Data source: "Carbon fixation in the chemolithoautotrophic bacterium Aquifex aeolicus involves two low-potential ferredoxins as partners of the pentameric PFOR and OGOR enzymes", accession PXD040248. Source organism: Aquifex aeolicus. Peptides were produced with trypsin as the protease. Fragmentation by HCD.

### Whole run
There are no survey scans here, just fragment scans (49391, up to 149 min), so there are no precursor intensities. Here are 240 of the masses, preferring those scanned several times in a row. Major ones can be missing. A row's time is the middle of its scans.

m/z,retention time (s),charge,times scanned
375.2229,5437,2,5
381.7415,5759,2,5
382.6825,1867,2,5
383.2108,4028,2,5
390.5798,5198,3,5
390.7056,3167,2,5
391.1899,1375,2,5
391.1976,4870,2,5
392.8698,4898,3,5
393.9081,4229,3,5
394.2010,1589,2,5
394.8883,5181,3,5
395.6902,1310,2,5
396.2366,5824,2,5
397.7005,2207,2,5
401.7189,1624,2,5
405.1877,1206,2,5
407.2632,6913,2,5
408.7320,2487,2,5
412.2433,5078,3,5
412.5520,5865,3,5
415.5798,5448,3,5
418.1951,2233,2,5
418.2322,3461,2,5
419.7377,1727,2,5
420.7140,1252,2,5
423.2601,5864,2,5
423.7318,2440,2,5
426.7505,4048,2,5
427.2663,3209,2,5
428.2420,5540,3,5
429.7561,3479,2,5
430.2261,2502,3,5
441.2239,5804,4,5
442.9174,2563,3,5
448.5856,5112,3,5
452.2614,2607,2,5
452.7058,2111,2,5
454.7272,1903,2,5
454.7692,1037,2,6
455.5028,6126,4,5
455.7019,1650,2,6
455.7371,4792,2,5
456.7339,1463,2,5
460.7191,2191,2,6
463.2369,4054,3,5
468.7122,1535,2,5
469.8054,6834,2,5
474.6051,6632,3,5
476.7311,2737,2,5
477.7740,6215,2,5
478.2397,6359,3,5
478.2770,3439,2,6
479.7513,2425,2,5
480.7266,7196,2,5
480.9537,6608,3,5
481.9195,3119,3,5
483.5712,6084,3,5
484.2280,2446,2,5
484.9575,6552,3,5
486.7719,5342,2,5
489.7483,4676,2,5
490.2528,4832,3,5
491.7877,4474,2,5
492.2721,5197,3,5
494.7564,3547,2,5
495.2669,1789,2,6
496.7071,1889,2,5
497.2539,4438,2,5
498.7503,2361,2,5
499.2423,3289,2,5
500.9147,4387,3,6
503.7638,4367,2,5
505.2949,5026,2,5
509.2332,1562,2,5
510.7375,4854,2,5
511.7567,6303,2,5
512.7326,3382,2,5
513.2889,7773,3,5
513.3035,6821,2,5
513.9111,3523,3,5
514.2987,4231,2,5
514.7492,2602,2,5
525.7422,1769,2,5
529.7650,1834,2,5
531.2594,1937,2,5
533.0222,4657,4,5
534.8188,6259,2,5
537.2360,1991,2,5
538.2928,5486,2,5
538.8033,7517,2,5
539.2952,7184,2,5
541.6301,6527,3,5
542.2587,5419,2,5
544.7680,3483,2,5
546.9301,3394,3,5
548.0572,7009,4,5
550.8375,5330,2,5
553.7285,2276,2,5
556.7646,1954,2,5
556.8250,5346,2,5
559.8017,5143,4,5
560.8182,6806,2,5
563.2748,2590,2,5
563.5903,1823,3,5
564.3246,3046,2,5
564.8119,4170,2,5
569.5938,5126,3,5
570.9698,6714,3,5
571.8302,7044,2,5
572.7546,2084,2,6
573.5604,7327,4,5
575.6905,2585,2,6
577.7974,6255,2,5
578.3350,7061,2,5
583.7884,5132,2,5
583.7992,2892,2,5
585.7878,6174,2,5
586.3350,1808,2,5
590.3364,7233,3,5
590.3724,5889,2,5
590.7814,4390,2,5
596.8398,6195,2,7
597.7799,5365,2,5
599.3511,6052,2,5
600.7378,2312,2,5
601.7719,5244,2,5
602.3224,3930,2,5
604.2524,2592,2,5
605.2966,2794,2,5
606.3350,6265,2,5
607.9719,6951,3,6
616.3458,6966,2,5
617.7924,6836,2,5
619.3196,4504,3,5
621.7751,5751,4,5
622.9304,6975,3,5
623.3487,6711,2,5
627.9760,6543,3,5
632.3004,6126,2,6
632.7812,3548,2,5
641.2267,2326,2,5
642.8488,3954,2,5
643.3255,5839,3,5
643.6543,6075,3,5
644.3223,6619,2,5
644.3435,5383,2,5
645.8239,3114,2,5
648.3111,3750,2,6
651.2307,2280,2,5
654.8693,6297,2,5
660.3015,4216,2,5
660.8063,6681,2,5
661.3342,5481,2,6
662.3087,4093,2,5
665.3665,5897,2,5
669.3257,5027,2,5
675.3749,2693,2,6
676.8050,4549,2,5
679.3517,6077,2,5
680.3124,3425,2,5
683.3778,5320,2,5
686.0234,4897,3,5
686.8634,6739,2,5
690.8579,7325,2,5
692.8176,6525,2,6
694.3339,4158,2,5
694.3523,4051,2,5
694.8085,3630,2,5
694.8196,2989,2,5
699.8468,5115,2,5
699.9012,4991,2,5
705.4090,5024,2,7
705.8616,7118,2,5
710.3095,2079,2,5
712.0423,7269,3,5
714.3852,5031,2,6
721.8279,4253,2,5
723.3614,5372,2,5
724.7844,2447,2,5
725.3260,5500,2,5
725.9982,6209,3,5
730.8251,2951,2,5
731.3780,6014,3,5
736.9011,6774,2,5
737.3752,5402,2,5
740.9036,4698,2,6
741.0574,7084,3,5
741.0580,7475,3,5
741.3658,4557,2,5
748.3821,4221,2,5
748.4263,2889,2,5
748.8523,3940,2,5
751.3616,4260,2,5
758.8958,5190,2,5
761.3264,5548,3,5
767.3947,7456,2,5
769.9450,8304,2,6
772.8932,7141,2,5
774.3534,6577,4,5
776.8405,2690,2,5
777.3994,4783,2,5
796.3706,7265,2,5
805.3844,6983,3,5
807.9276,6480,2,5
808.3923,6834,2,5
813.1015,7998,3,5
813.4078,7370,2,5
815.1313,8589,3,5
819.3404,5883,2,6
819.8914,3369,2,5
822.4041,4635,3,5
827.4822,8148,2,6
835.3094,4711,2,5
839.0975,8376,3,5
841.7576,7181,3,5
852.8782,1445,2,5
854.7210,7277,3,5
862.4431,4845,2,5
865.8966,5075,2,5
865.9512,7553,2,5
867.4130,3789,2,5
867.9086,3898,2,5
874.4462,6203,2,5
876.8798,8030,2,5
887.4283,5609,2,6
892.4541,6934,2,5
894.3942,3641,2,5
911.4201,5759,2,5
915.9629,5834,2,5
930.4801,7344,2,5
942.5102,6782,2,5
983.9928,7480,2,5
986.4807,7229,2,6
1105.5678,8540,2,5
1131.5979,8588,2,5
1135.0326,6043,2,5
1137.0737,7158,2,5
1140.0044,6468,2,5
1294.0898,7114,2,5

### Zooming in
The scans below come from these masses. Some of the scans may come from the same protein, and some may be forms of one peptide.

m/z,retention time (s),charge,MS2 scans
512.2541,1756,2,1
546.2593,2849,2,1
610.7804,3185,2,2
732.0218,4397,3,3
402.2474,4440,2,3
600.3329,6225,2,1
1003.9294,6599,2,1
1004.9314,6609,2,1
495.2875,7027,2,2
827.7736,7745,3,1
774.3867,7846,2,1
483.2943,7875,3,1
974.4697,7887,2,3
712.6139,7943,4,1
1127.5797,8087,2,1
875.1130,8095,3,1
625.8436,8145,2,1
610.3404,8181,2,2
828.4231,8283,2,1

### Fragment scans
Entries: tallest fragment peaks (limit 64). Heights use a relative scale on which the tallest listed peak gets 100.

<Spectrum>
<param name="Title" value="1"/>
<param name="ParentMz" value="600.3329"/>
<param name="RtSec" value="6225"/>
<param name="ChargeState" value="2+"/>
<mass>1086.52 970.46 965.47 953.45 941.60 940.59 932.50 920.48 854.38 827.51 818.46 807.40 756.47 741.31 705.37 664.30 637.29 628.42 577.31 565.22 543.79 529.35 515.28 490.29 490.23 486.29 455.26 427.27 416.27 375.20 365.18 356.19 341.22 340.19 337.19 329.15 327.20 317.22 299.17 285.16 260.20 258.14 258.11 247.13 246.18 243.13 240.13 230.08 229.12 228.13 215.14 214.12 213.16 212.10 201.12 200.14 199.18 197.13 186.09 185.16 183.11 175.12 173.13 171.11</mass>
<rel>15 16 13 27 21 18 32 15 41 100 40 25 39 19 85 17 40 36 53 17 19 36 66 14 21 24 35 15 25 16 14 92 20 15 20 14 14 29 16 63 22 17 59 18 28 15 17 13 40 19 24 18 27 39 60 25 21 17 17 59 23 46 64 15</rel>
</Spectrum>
Candidate sequences:
1. LGPNIQSALMR (firm, 99%)
Peak labels: 175.12 [y1]; 490.29 [y4]; 577.31 [y5]; 705.37 [y6]; 818.46 [y7]; 932.50 [y8]; 515.28 [y9(2+)]; 543.79 [y10(2+)]; 171.11 [b2]; 365.18 [b4-NH3]
Probable co-eluting peptide: LDYGIFDGGNK/2 at m/z 599.79, with 229.12 [b2]; 375.20 [y4]; 490.23 [y5]; 637.29 [y6]; 807.40 [y8]; 970.46 [y9]

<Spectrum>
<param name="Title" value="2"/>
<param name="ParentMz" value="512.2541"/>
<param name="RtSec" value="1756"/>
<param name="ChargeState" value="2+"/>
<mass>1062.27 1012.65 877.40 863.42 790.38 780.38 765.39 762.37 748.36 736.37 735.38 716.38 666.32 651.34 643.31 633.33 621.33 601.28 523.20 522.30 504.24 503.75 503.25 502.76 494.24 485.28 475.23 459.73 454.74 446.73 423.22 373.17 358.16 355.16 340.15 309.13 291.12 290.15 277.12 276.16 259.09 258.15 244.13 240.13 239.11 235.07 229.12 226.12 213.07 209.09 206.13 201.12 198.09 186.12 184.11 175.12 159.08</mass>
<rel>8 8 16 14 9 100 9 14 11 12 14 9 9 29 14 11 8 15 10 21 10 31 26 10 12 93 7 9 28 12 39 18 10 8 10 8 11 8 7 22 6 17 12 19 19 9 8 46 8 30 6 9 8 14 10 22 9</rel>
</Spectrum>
Candidate sequences:
1. DKEEVFEK (firm, 99%)
Peak labels: 276.16 [y2]; 423.22 [y3]; 522.30 [y4]; 651.34 [y5]; 780.38 [y6]; 454.74 [y7(2+)]; 244.13 [b2]; 373.17 [b3]; 601.28 [b5]; 748.36 [b6]; 877.40 [b7]; 258.15 [y2-H2O]; 633.33 [y5-H2O]; 762.37 [y6-H2O]; 226.12 [b2-H2O]; 355.16 [b3-H2O]; 503.25 [p-H2O(2+)]; 503.75 [p-NH3(2+)]; 201.12 [internal EV-CO]; 229.12 [internal EV]; 259.09 [internal EE]; 277.12 [internal FE]; 340.15 [internal EEV-H2O]; 358.16 [internal EEV]

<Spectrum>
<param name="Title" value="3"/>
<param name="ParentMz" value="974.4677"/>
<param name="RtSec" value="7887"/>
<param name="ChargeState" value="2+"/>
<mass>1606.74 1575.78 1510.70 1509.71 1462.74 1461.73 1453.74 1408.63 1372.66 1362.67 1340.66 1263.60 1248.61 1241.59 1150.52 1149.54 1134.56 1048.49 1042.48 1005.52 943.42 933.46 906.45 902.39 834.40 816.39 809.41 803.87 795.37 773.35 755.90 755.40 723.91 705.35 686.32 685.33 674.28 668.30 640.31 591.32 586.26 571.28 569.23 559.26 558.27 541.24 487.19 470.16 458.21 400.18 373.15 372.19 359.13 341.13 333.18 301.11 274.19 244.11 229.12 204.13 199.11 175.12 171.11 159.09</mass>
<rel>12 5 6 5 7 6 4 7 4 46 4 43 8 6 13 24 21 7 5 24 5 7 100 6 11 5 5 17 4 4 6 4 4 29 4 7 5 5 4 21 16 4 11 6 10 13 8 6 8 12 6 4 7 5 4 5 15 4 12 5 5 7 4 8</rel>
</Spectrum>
Candidate sequences:
1. WGENVVEEVPSMPGVYR (firm, 99%)
Peak labels: 175.12 [y1]; 591.32 [y5]; 906.45 [y8]; 1005.52 [y9]; 1134.56 [y10]; 1263.60 [y11]; 1362.67 [y12]; 1461.73 [y13]; 1575.78 [y14]; 244.11 [b2]; 373.15 [b3]; 487.19 [b4]; 586.26 [b5]; 685.33 [b6]; 943.42 [b8]; 1042.48 [b9]; 470.16 [b4-NH3]; 569.23 [b5-NH3]; 668.30 [b6-NH3]; 558.27 [a5]; 229.12 [internal VE]; 301.11 [internal GEN]; 400.18 [internal GENV]; 159.09 [imm(W)]; 1462.74 [y13 M+1]

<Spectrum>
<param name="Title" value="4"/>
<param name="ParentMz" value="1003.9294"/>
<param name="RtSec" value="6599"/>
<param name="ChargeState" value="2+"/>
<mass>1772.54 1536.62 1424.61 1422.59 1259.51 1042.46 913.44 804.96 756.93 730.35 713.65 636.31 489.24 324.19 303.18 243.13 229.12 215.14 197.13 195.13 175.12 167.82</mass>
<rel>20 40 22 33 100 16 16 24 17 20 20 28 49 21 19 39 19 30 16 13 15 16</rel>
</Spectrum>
Candidate sequences:
1. ELVENYGC[+57.0215]ENYFGEQR (firm, 99%)
Peak labels: 175.12 [y1]; 303.18 [y2]; 489.24 [y4]; 636.31 [y5]; 1042.46 [y8]; 1259.51 [y10]; 1422.59 [y11]; 1536.62 [y12]; 243.13 [b2]; 324.19 [b3-H2O]; 730.35 [b6-H2O]; 215.14 [a2]; 229.12 [internal VE]

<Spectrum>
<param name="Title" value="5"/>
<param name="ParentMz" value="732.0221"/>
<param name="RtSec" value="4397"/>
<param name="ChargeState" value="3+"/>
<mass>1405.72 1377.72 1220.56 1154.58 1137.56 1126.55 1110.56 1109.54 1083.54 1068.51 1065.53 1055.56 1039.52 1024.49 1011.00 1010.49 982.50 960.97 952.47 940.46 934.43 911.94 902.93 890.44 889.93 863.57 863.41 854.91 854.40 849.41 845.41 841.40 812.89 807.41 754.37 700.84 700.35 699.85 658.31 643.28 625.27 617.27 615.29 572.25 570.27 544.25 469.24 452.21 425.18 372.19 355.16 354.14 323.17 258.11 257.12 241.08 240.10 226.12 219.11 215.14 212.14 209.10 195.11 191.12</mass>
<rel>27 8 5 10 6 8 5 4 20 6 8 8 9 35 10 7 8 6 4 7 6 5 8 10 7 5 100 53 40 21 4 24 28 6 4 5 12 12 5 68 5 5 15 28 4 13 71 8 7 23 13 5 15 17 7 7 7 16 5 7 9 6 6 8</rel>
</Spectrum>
Candidate sequences:
1. AFSEHAPSLQSSRPETPPQQ (firm, 99%)
Peak labels: 372.19 [y3]; 469.24 [y4]; 1039.52 [y9]; 1126.55 [y10]; 219.11 [b2]; 572.25 [b5]; 643.28 [b6]; 940.46 [b9]; 1068.51 [b10]; 699.85 [b13(2+)]; 812.89 [b15(2+)]; 863.41 [b16(2+)]; 911.94 [b17(2+)]; 1024.49 [b19(2+)]; 257.12 [y2-H2O]; 258.11 [y2-NH3]; 355.16 [y3-NH3]; 452.21 [y4-NH3]; 625.27 [b6-H2O]; 854.40 [b16-H2O(2+)]; 854.91 [b16-NH3(2+)]; 902.93 [b17-H2O(2+)]; 191.12 [a2]; 544.25 [a5]; 615.29 [a6]; 195.11 [internal PP]; 209.10 [internal HA]; 226.12 [internal PQ]; 323.17 [internal PPQ]; 354.14 [internal SEH]; 425.18 [internal SEHA]; 700.35 [b13(2+) M+1]

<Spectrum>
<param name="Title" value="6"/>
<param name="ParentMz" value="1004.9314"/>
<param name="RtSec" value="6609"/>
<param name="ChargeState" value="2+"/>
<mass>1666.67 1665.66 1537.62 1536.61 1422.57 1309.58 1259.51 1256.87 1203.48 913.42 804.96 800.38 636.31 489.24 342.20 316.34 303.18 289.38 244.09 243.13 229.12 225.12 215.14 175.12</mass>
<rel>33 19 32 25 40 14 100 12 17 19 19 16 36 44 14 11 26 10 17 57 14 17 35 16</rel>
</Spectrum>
Candidate sequences:
1. ELVENYGC[+57.0215]ENYFGEQR via the M+2 peak (firm, 98%)
Peak labels: 175.12 [y1]; 303.18 [y2]; 489.24 [y4]; 636.31 [y5]; 913.42 [y7]; 1259.51 [y10]; 1422.57 [y11]; 1536.61 [y12]; 1665.66 [y13]; 243.13 [b2]; 342.20 [b3]; 225.12 [b2-H2O]; 215.14 [a2]; 229.12 [internal VE]; 244.09 [internal EN]; 1537.62 [y12 M+1]; 1666.67 [y13 M+1]

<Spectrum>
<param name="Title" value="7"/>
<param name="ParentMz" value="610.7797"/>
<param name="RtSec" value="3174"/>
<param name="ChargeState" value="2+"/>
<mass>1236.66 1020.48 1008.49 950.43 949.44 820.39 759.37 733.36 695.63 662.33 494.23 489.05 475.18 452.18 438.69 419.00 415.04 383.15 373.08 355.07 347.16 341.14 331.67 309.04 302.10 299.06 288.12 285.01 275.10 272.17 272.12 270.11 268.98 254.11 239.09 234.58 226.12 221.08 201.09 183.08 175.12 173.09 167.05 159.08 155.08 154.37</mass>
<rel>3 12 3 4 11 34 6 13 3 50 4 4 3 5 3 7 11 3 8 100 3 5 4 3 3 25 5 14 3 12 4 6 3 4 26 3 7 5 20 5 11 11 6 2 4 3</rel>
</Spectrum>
Candidate sequences:
1. EAAESAPAFGDR (firm, 99%)
Peak labels: 175.12 [y1]; 347.16 [y3]; 494.23 [y4]; 662.33 [y6]; 331.67 [y6(2+)]; 733.36 [y7]; 820.39 [y8]; 949.44 [y9]; 1020.48 [y10]; 201.09 [b2]; 272.12 [b3]; 183.08 [b2-H2O]; 254.11 [b3-H2O]; 383.15 [b4-H2O]; 173.09 [a2]; 270.11 [internal AES-H2O]; 288.12 [internal AES]

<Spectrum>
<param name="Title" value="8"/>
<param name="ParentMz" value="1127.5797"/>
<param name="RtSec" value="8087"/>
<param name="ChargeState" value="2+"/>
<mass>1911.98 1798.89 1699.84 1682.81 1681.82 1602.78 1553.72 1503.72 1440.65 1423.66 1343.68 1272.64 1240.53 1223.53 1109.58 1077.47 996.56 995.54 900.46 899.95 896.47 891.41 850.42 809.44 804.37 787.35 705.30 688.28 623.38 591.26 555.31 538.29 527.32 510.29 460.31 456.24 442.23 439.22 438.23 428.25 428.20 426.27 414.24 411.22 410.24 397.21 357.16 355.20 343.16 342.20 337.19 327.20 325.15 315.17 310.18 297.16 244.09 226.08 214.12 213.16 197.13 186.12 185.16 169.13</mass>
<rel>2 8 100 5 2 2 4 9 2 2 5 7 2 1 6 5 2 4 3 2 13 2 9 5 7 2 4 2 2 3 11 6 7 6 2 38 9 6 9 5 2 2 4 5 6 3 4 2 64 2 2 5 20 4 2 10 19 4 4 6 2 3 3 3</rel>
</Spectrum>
Candidate sequences:
1. ENVLVPVC[+57.0215]AYNVSGEYSLIK (firm, 99%)
Peak labels: 460.31 [y4]; 623.38 [y5]; 809.44 [y7]; 896.47 [y8]; 995.54 [y9]; 1109.58 [y10]; 1272.64 [y11]; 1343.68 [y12]; 1503.72 [y13]; 1602.78 [y14]; 1699.84 [y15]; 850.42 [y15(2+)]; 1798.89 [y16]; 899.95 [y16(2+)]; 1911.98 [y17]; 244.09 [b2]; 343.16 [b3]; 456.24 [b4]; 555.31 [b5]; 1681.82 [y15-H2O]; 1682.81 [y15-NH3]; 226.08 [b2-H2O]; 325.15 [b3-H2O]; 438.23 [b4-H2O]; 439.22 [b4-NH3]; 538.29 [b5-NH3]; 315.17 [a3]; 428.25 [a4]; 527.32 [a5]; 169.13 [internal VP-CO]; 185.16 [internal VL-CO]; 186.12 [internal NV-CO]; 197.13 [internal VP]; 213.16 [internal VL]; 214.12 [internal NV]; 327.20 [internal NVL]; 357.16 [internal PVC[+57.0215]]; 426.27 [internal NVLV]; 428.20 [internal PVC[+57.0215]A]; 591.26 [internal PVC[+57.0215]AY]; 705.30 [internal PVC[+57.0215]AYN]; 900.46 [y16(2+) M+1]

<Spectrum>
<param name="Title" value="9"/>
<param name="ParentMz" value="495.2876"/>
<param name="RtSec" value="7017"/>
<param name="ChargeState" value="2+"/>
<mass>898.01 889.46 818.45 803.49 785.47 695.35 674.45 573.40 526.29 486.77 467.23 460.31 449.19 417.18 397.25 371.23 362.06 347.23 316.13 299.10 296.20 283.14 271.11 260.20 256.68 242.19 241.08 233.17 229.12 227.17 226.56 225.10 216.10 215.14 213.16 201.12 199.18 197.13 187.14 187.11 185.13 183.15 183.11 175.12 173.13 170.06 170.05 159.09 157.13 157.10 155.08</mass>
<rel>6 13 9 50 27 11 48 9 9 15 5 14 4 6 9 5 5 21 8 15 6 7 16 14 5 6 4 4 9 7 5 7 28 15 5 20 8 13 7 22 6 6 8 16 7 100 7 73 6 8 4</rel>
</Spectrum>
Candidate sequences:
1. WETLLSIK (firm, 99%)
Peak labels: 260.20 [y2]; 347.23 [y3]; 460.31 [y4]; 573.40 [y5]; 674.45 [y6]; 803.49 [y7]; 316.13 [b2]; 417.18 [b3]; 242.19 [y2-H2O]; 785.47 [y7-H2O]; 486.77 [p-NH3(2+)]; 159.09 [imm(W)]

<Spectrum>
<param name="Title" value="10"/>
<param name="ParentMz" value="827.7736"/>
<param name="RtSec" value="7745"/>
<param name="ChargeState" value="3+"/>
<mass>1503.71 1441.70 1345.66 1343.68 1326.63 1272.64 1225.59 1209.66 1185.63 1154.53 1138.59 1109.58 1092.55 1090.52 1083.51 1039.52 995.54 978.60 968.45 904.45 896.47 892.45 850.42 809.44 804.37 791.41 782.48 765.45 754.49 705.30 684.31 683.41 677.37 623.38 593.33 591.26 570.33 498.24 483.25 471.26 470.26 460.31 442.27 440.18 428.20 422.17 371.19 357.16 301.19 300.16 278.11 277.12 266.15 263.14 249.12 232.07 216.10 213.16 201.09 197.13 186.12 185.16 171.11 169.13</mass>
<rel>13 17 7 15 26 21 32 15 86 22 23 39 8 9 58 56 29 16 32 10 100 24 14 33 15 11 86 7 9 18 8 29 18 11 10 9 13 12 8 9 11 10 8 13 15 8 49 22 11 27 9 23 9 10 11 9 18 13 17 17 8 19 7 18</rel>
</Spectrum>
Against scan 8, the neutral mass is about 227.15 Da heavier. Shared peaks include that scan's y7, y8, y9, y10, y11, y12, y13 and y15(2+). Shifted by that mass: that scan's b2 to 471.26 (b4 here), b3 to 570.33 (b5 here), b4 to 683.41 (b6 here), b5 to 782.48 (b7 here).
Candidate sequences:
1. VKENVLVPVC[+57.0215]AYNVSGEYSLIK (firm, 99%)
Peak labels: 460.31 [y4]; 623.38 [y5]; 809.44 [y7]; 896.47 [y8]; 995.54 [y9]; 1109.58 [y10]; 1272.64 [y11]; 1343.68 [y12]; 1503.71 [y13]; 850.42 [y15(2+)]; 471.26 [b4]; 570.33 [b5]; 683.41 [b6]; 782.48 [b7]; 978.60 [b9]; 1209.66 [b11]; 1092.55 [y10-NH3]; 765.45 [b7-NH3]; 754.49 [a7]; 357.16 [internal PVC[+57.0215]]; 428.20 [internal PVC[+57.0215]A]; 591.26 [internal PVC[+57.0215]AY]; 705.30 [internal PVC[+57.0215]AYN]
Probable co-eluting peptide: AEVAVPEEELSLAIGK/2 at m/z 827.95, with 201.09 [b2]; 300.16 [b3]; 371.19 [b4]; 470.26 [b5]; 1185.63 [y11]

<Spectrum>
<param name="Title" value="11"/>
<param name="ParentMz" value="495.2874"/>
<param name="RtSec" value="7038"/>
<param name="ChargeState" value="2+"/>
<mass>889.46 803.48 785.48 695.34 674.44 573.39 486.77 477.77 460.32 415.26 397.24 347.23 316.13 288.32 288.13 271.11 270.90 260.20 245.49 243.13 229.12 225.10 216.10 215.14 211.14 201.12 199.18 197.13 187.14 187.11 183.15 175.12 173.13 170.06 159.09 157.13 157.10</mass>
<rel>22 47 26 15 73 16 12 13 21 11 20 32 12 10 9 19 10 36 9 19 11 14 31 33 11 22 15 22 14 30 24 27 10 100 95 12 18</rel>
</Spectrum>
Same precursor as scan 9 and at about the same time. The peaks in common include scan 9's b2, y2, y3, y4, y5, y6 and y7.
Candidate sequences:
1. WETLLSIK (firm, 99%)
Peak labels: 260.20 [y2]; 347.23 [y3]; 460.32 [y4]; 573.39 [y5]; 674.44 [y6]; 803.48 [y7]; 316.13 [b2]; 785.48 [y7-H2O]; 288.13 [a2]; 486.77 [p-NH3(2+)]; 173.13 [internal LS-CO]; 187.14 [internal TL-CO]; 197.13 [internal TL-H2O]; 201.12 [internal LS]; 215.14 [internal TL]; 415.26 [internal TLLS]; 159.09 [imm(W)]

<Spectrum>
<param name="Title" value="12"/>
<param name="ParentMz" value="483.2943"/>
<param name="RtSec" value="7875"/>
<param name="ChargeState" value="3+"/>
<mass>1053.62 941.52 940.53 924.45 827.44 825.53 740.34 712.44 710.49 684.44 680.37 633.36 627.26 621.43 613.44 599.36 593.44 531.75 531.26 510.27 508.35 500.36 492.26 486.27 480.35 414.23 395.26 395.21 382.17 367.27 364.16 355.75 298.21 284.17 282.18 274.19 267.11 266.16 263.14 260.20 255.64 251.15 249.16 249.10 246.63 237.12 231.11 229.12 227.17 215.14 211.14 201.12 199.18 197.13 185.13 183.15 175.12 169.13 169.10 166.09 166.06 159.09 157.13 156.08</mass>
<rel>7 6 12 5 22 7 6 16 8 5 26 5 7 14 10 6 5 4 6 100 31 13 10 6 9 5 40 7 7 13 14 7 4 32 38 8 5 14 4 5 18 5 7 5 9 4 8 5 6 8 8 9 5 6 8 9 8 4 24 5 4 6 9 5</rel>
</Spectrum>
Candidate sequences:
1. IPAIILFGIPEHK (firm, 98%)
Peak labels: 284.17 [y2]; 510.27 [y4]; 255.64 [y4(2+)]; 680.37 [y6]; 827.44 [y7]; 414.23 [y7(2+)]; 940.53 [y8]; 1053.62 [y9]; 211.14 [b2]; 282.18 [b3]; 395.26 [b4]; 508.35 [b5]; 621.43 [b6]; 825.53 [b8]; 266.16 [y2-H2O]; 395.21 [y3-H2O]; 492.26 [y4-H2O]; 246.63 [y4-H2O(2+)]; 183.15 [a2]; 367.27 [a4]; 480.35 [a5]; 157.13 [internal AI-CO]; 169.10 [internal PA]; 185.13 [internal AI]; 199.18 [internal II-CO]; 227.17 [internal II]; 267.11 [internal EH]; 298.21 [internal AII]; 364.16 [internal PEH]

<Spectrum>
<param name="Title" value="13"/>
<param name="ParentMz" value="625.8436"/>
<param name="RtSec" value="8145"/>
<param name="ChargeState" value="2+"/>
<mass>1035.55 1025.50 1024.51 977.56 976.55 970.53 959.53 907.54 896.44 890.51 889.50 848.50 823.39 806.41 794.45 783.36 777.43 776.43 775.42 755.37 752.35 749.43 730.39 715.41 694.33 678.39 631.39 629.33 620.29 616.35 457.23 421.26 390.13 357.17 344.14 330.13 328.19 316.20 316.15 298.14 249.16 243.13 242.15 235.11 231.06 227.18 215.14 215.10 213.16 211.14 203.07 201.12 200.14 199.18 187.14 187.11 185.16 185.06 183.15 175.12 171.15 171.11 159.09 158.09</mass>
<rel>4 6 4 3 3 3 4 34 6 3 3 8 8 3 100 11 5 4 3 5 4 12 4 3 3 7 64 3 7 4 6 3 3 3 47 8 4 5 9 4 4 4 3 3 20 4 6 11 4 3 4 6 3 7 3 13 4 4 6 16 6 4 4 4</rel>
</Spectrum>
Candidate sequences:
1. DDLIYPIFVR (firm, 99%)
Peak labels: 175.12 [y1]; 421.26 [y3]; 631.39 [y5]; 316.20 [y5(2+)]; 794.45 [y6]; 907.54 [y7]; 231.06 [b2]; 344.14 [b3]; 457.23 [b4]; 620.29 [b5]; 158.09 [y1-NH3]; 777.43 [y6-NH3]; 890.51 [y7-NH3]; 203.07 [a2]; 316.15 [a3]; 183.15 [internal PI-CO]; 199.18 [internal LI-CO]; 211.14 [internal PI]; 227.18 [internal LI]

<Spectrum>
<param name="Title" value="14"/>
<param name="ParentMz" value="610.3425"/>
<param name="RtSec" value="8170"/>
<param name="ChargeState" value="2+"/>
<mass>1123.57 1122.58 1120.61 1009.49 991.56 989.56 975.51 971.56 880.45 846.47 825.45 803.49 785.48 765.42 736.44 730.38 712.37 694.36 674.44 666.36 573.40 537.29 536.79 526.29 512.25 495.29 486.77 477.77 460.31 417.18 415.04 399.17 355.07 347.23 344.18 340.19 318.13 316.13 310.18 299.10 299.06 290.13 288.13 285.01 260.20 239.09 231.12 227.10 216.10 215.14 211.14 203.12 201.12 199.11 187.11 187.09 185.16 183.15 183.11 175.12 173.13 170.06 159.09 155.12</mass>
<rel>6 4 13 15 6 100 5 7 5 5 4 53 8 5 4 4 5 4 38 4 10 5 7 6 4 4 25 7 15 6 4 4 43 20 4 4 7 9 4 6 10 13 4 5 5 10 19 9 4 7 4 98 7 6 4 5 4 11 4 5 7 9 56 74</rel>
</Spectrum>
Relative to scan 9, this peptide measures about 230.11 Da heavier. Recurring here: that scan's y2, y3, y4, y5, y6 and y7.
Candidate sequences:
1. VMWETLLSIK (firm, 99%)
Peak labels: 260.20 [y2]; 347.23 [y3]; 460.31 [y4]; 573.40 [y5]; 674.44 [y6]; 803.49 [y7]; 989.56 [y8]; 495.29 [y8(2+)]; 1120.61 [y9]; 231.12 [b2]; 785.48 [y7-H2O]; 971.56 [y8-H2O]; 486.77 [y8-NH3(2+)]; 203.12 [a2]; 173.13 [internal LS-CO]; 183.11 [internal LS-H2O]; 201.12 [internal LS]; 215.14 [internal TL]; 288.13 [internal WE-CO]; 290.13 [internal MW-CO]; 316.13 [internal WE]; 318.13 [internal MW]; 344.18 [internal ETL]; 399.17 [internal WET-H2O]; 417.18 [internal WET]; 159.09 [imm(W)]

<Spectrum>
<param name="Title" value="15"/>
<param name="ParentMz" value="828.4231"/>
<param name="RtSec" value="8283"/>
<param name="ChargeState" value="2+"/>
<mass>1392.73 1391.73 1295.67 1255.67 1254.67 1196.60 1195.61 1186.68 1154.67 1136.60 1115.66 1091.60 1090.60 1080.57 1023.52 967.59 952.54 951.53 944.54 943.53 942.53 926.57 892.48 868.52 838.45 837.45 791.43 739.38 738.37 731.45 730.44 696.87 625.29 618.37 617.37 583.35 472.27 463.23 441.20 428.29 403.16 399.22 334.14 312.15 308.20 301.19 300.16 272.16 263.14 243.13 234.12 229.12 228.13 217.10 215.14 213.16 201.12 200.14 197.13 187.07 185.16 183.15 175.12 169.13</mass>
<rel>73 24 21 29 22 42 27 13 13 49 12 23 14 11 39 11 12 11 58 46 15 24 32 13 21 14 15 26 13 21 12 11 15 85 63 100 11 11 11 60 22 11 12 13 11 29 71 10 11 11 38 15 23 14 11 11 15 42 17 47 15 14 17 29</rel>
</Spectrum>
Candidate sequences:
1. GEFSVIMTSFEPALK (firm, 99%)
Peak labels: 428.29 [y4]; 791.43 [y7]; 892.48 [y8]; 1023.52 [y9]; 1136.60 [y10]; 187.07 [b2]; 334.14 [b3]; 403.16 [b4-H2O]

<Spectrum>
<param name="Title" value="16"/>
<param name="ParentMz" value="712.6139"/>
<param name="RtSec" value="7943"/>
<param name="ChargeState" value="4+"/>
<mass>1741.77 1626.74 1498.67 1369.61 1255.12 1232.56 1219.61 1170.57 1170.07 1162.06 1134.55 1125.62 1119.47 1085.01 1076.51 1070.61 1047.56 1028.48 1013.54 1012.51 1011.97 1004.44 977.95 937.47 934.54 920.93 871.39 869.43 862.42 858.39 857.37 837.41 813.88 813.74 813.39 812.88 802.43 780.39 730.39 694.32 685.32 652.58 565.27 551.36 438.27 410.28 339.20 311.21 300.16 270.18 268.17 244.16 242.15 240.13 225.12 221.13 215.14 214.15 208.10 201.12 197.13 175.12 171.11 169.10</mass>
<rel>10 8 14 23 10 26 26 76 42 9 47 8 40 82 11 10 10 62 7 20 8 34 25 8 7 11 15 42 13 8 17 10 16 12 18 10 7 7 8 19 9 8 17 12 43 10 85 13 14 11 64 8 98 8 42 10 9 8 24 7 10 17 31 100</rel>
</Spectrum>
Candidate sequences:
1. LQPAVAVITNVDKEHLDFYENFER (firm, 99%)
Peak labels: 175.12 [y1]; 565.27 [y4]; 694.32 [y5]; 857.37 [y6]; 1004.44 [y7]; 1119.47 [y8]; 1232.56 [y9]; 1369.61 [y10]; 685.32 [y10(2+)]; 1498.67 [y11]; 1626.74 [y12]; 813.88 [y12(2+)]; 1741.77 [y13]; 871.39 [y13(2+)]; 920.93 [y14(2+)]; 977.95 [y15(2+)]; 1028.48 [y16(2+)]; 1085.01 [y17(2+)]; 1134.55 [y18(2+)]; 1170.07 [y19(2+)]; 780.39 [y19(3+)]; 1219.61 [y20(2+)]; 1255.12 [y21(2+)]; 869.43 [y22(3+)]; 242.15 [b2]; 339.20 [b3]; 1076.51 [y17-NH3(2+)]; 225.12 [b2-NH3]; 214.15 [a2]; 311.21 [a3]; 169.10 [internal PA]; 171.11 [internal AV]; 197.13 [internal IT-H2O]; 215.14 [internal IT]; 268.17 [internal PAV]; 270.18 [internal VAV]; 438.27 [internal PAVAV]; 551.36 [internal PAVAVI]; 1170.57 [y19(2+) M+1]

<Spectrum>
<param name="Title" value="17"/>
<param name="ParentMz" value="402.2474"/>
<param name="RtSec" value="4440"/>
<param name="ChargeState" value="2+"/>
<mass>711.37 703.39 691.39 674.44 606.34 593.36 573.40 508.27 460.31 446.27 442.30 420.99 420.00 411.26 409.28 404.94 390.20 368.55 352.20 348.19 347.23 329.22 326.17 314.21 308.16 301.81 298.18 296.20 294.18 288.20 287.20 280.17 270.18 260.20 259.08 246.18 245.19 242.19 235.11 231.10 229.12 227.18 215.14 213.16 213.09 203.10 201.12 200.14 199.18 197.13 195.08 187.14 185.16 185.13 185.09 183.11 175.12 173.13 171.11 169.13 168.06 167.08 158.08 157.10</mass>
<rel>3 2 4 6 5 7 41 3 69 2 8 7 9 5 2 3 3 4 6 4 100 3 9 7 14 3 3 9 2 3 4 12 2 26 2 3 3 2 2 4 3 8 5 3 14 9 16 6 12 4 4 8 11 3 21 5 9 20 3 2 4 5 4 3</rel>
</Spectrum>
Against scan 11, the neutral mass is about 186.08 Da lighter. Shared peaks include scan 11's y2, y3, y4, y5 and y6.
Candidate sequences:
1. ETLLSIK (firm, 99%)
Peak labels: 260.20 [y2]; 347.23 [y3]; 460.31 [y4]; 573.40 [y5]; 287.20 [y5(2+)]; 674.44 [y6]; 231.10 [b2]; 242.19 [y2-H2O]; 329.22 [y3-H2O]; 442.30 [y4-H2O]; 213.09 [b2-H2O]; 326.17 [b3-H2O]; 203.10 [a2]; 173.13 [internal LS-CO]; 183.11 [internal LS-H2O]; 187.14 [internal TL-CO]; 197.13 [internal TL-H2O]; 199.18 [internal LL-CO]; 201.12 [internal LS]; 215.14 [internal TL]; 227.18 [internal LL]; 296.20 [internal LLS-H2O]; 314.21 [internal LLS]

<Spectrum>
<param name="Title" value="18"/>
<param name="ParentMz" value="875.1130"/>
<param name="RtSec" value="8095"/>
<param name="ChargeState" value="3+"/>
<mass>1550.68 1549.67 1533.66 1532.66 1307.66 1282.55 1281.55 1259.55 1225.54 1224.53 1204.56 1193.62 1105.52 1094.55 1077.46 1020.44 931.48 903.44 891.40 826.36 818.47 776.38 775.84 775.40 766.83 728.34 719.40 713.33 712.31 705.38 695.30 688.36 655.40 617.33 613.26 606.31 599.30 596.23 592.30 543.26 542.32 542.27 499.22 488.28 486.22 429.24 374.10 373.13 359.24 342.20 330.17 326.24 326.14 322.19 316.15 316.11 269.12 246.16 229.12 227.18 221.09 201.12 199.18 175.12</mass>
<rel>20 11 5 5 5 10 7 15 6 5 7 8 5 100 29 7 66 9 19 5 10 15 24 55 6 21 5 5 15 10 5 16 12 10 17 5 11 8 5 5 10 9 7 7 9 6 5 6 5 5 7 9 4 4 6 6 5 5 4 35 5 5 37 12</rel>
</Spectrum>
Candidate sequences:
1. LIVTDIYPASENNVYGVSAEELAR (firm, 99%)
Peak labels: 175.12 [y1]; 246.16 [y2]; 359.24 [y3]; 488.28 [y4]; 617.33 [y5]; 688.36 [y6]; 775.40 [y7]; 931.48 [y9]; 1094.55 [y10]; 1193.62 [y11]; 1307.66 [y12]; 903.44 [y17(2+)]; 227.18 [b2]; 326.24 [b3]; 542.32 [b5]; 655.40 [b6]; 818.47 [b7]; 199.18 [a2]; 201.12 [internal VT]; 221.09 [internal YG]; 229.12 [internal DI]; 316.15 [internal VTD]; 330.17 [internal TDI]; 499.22 [internal PASEN]; 613.26 [internal PASENN]
Probable co-eluting peptide: LIDEAGIVC[+57.0215]TPGNGFGEYGEGYFR/3 at m/z 874.40, with 322.19 [y2]; 342.20 [b3]; 599.30 [b6]; 728.34 [y6]; 891.40 [y7]; 1020.44 [y8]; 1077.46 [y9]; 1224.53 [y10]; 1281.55 [y11]; 1549.67 [y14]

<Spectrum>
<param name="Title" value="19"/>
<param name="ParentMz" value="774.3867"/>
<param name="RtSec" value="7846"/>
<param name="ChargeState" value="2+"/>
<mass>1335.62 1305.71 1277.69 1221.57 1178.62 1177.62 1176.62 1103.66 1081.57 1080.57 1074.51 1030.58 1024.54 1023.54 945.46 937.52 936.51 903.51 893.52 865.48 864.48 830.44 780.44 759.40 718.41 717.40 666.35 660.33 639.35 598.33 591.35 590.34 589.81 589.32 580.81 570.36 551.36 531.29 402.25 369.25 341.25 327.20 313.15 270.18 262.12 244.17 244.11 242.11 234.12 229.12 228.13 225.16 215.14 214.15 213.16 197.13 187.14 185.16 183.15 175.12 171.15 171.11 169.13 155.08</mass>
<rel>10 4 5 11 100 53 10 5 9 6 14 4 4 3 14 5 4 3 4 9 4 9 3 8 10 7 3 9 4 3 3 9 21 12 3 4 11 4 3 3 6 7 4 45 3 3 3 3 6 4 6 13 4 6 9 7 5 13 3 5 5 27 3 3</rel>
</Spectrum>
Candidate sequences:
1. VLNFEDAVEEINR (firm, 99%)
Peak labels: 175.12 [y1]; 402.25 [y3]; 531.29 [y4]; 660.33 [y5]; 759.40 [y6]; 830.44 [y7]; 945.46 [y8]; 1074.51 [y9]; 1221.57 [y10]; 1335.62 [y11]; 213.16 [b2]; 327.20 [b3]; 185.16 [a2]
Probable co-eluting peptide: VAVVPGSAFGAPGFLR/2 at m/z 772.93, with 171.11 [b2]; 270.18 [b3]; 369.25 [b4]; 717.40 [y7]; 864.48 [y8]; 1176.62 [y12]

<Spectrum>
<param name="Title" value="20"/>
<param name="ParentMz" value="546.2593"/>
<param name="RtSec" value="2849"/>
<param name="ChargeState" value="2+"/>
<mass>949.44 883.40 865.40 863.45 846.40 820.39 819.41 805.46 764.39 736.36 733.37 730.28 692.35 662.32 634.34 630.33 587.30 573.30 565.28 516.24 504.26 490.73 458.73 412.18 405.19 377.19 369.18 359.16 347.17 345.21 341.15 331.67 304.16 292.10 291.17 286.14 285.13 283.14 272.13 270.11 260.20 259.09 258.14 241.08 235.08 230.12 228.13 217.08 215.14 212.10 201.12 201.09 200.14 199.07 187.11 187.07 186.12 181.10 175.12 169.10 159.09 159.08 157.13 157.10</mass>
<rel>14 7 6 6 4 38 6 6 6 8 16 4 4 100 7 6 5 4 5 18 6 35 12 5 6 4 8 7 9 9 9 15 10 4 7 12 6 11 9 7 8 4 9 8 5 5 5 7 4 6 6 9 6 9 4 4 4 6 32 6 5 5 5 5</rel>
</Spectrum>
Compared with scan 7, this peptide measures about 129.04 Da lighter. Recurring here: that scan's y1, y3, y6, y6(2+), y7, y8 and y9.
Candidate sequences:
1. AAESAPAFGDR (firm, 99%)
Peak labels: 175.12 [y1]; 347.17 [y3]; 565.28 [y5]; 283.14 [y5(2+)]; 662.32 [y6]; 331.67 [y6(2+)]; 733.37 [y7]; 820.39 [y8]; 949.44 [y9]; 272.13 [b3]; 359.16 [b4]; 341.15 [b4-H2O]; 412.18 [b5-H2O]; 159.08 [internal SA]; 169.10 [internal AP]; 199.07 [internal ES-H2O]; 201.09 [internal AE]; 217.08 [internal ES]

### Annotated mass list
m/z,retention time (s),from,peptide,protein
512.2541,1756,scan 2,DKEEVFEK,murC
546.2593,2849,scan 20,AAESAPAFGDR,hemB
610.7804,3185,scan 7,EAAESAPAFGDR,hemB
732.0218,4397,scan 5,AFSEHAPSLQSSRPETPPQQ,napA3
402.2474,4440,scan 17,ETLLSIK,hemB
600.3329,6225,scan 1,LGPNIQSALMR,HTH deoR-type domain-containing protein (O67835)
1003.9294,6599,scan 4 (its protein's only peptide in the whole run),ELVENYGC[+57.0215]ENYFGEQR,truD (rests on one peptide)
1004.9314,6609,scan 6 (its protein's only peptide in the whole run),ELVENYGC[+57.0215]ENYFGEQR via the M+2 peak,truD (rests on one peptide)
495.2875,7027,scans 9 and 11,WETLLSIK,hemB
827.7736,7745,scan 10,VKENVLVPVC[+57.0215]AYNVSGEYSLIK,hemB
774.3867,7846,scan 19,VLNFEDAVEEINR,HTH deoR-type domain-containing protein (O67835)
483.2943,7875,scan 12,IPAIILFGIPEHK,hemB
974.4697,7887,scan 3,WGENVVEEVPSMPGVYR,hemB
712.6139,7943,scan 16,LQPAVAVITNVDKEHLDFYENFER,murC
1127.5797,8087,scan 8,ENVLVPVC[+57.0215]AYNVSGEYSLIK,hemB
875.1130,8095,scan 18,LIVTDIYPASENNVYGVSAEELAR,murC
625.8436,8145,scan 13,DDLIYPIFVR,hemB
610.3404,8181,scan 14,VMWETLLSIK,hemB
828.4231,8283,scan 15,GEFSVIMTSFEPALK,napA3

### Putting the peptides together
- Scans 1 and 19: 2 peptides of HTH deoR-type domain-containing protein (aq_2049, O67835). These scans cover residues 105-115 and 164-176 of its 188 residues.
- Scans 2, 16 and 18: 3 peptides of UDP-N-acetylmuramate--L-alanine ligase (murC, O67373). These scans cover residues 172-195, 381-404 and 413-420 of its 454 residues.
- Scans 3, 7, 8, 9, 10, 11, 12, 13, 14, 17 and 20: 10 peptides of Delta-aminolevulinic acid dehydratase (hemB, O67876). These scans cover residues 32-58, 76-88, 209-220, 263-284 and 297-306 of its 330 residues.
- Scans 5 and 15: 2 peptides of Na(+)/H(+) antiporter (napA3, O67823). These scans cover residues 336-350 and 403-422 of its 422 residues.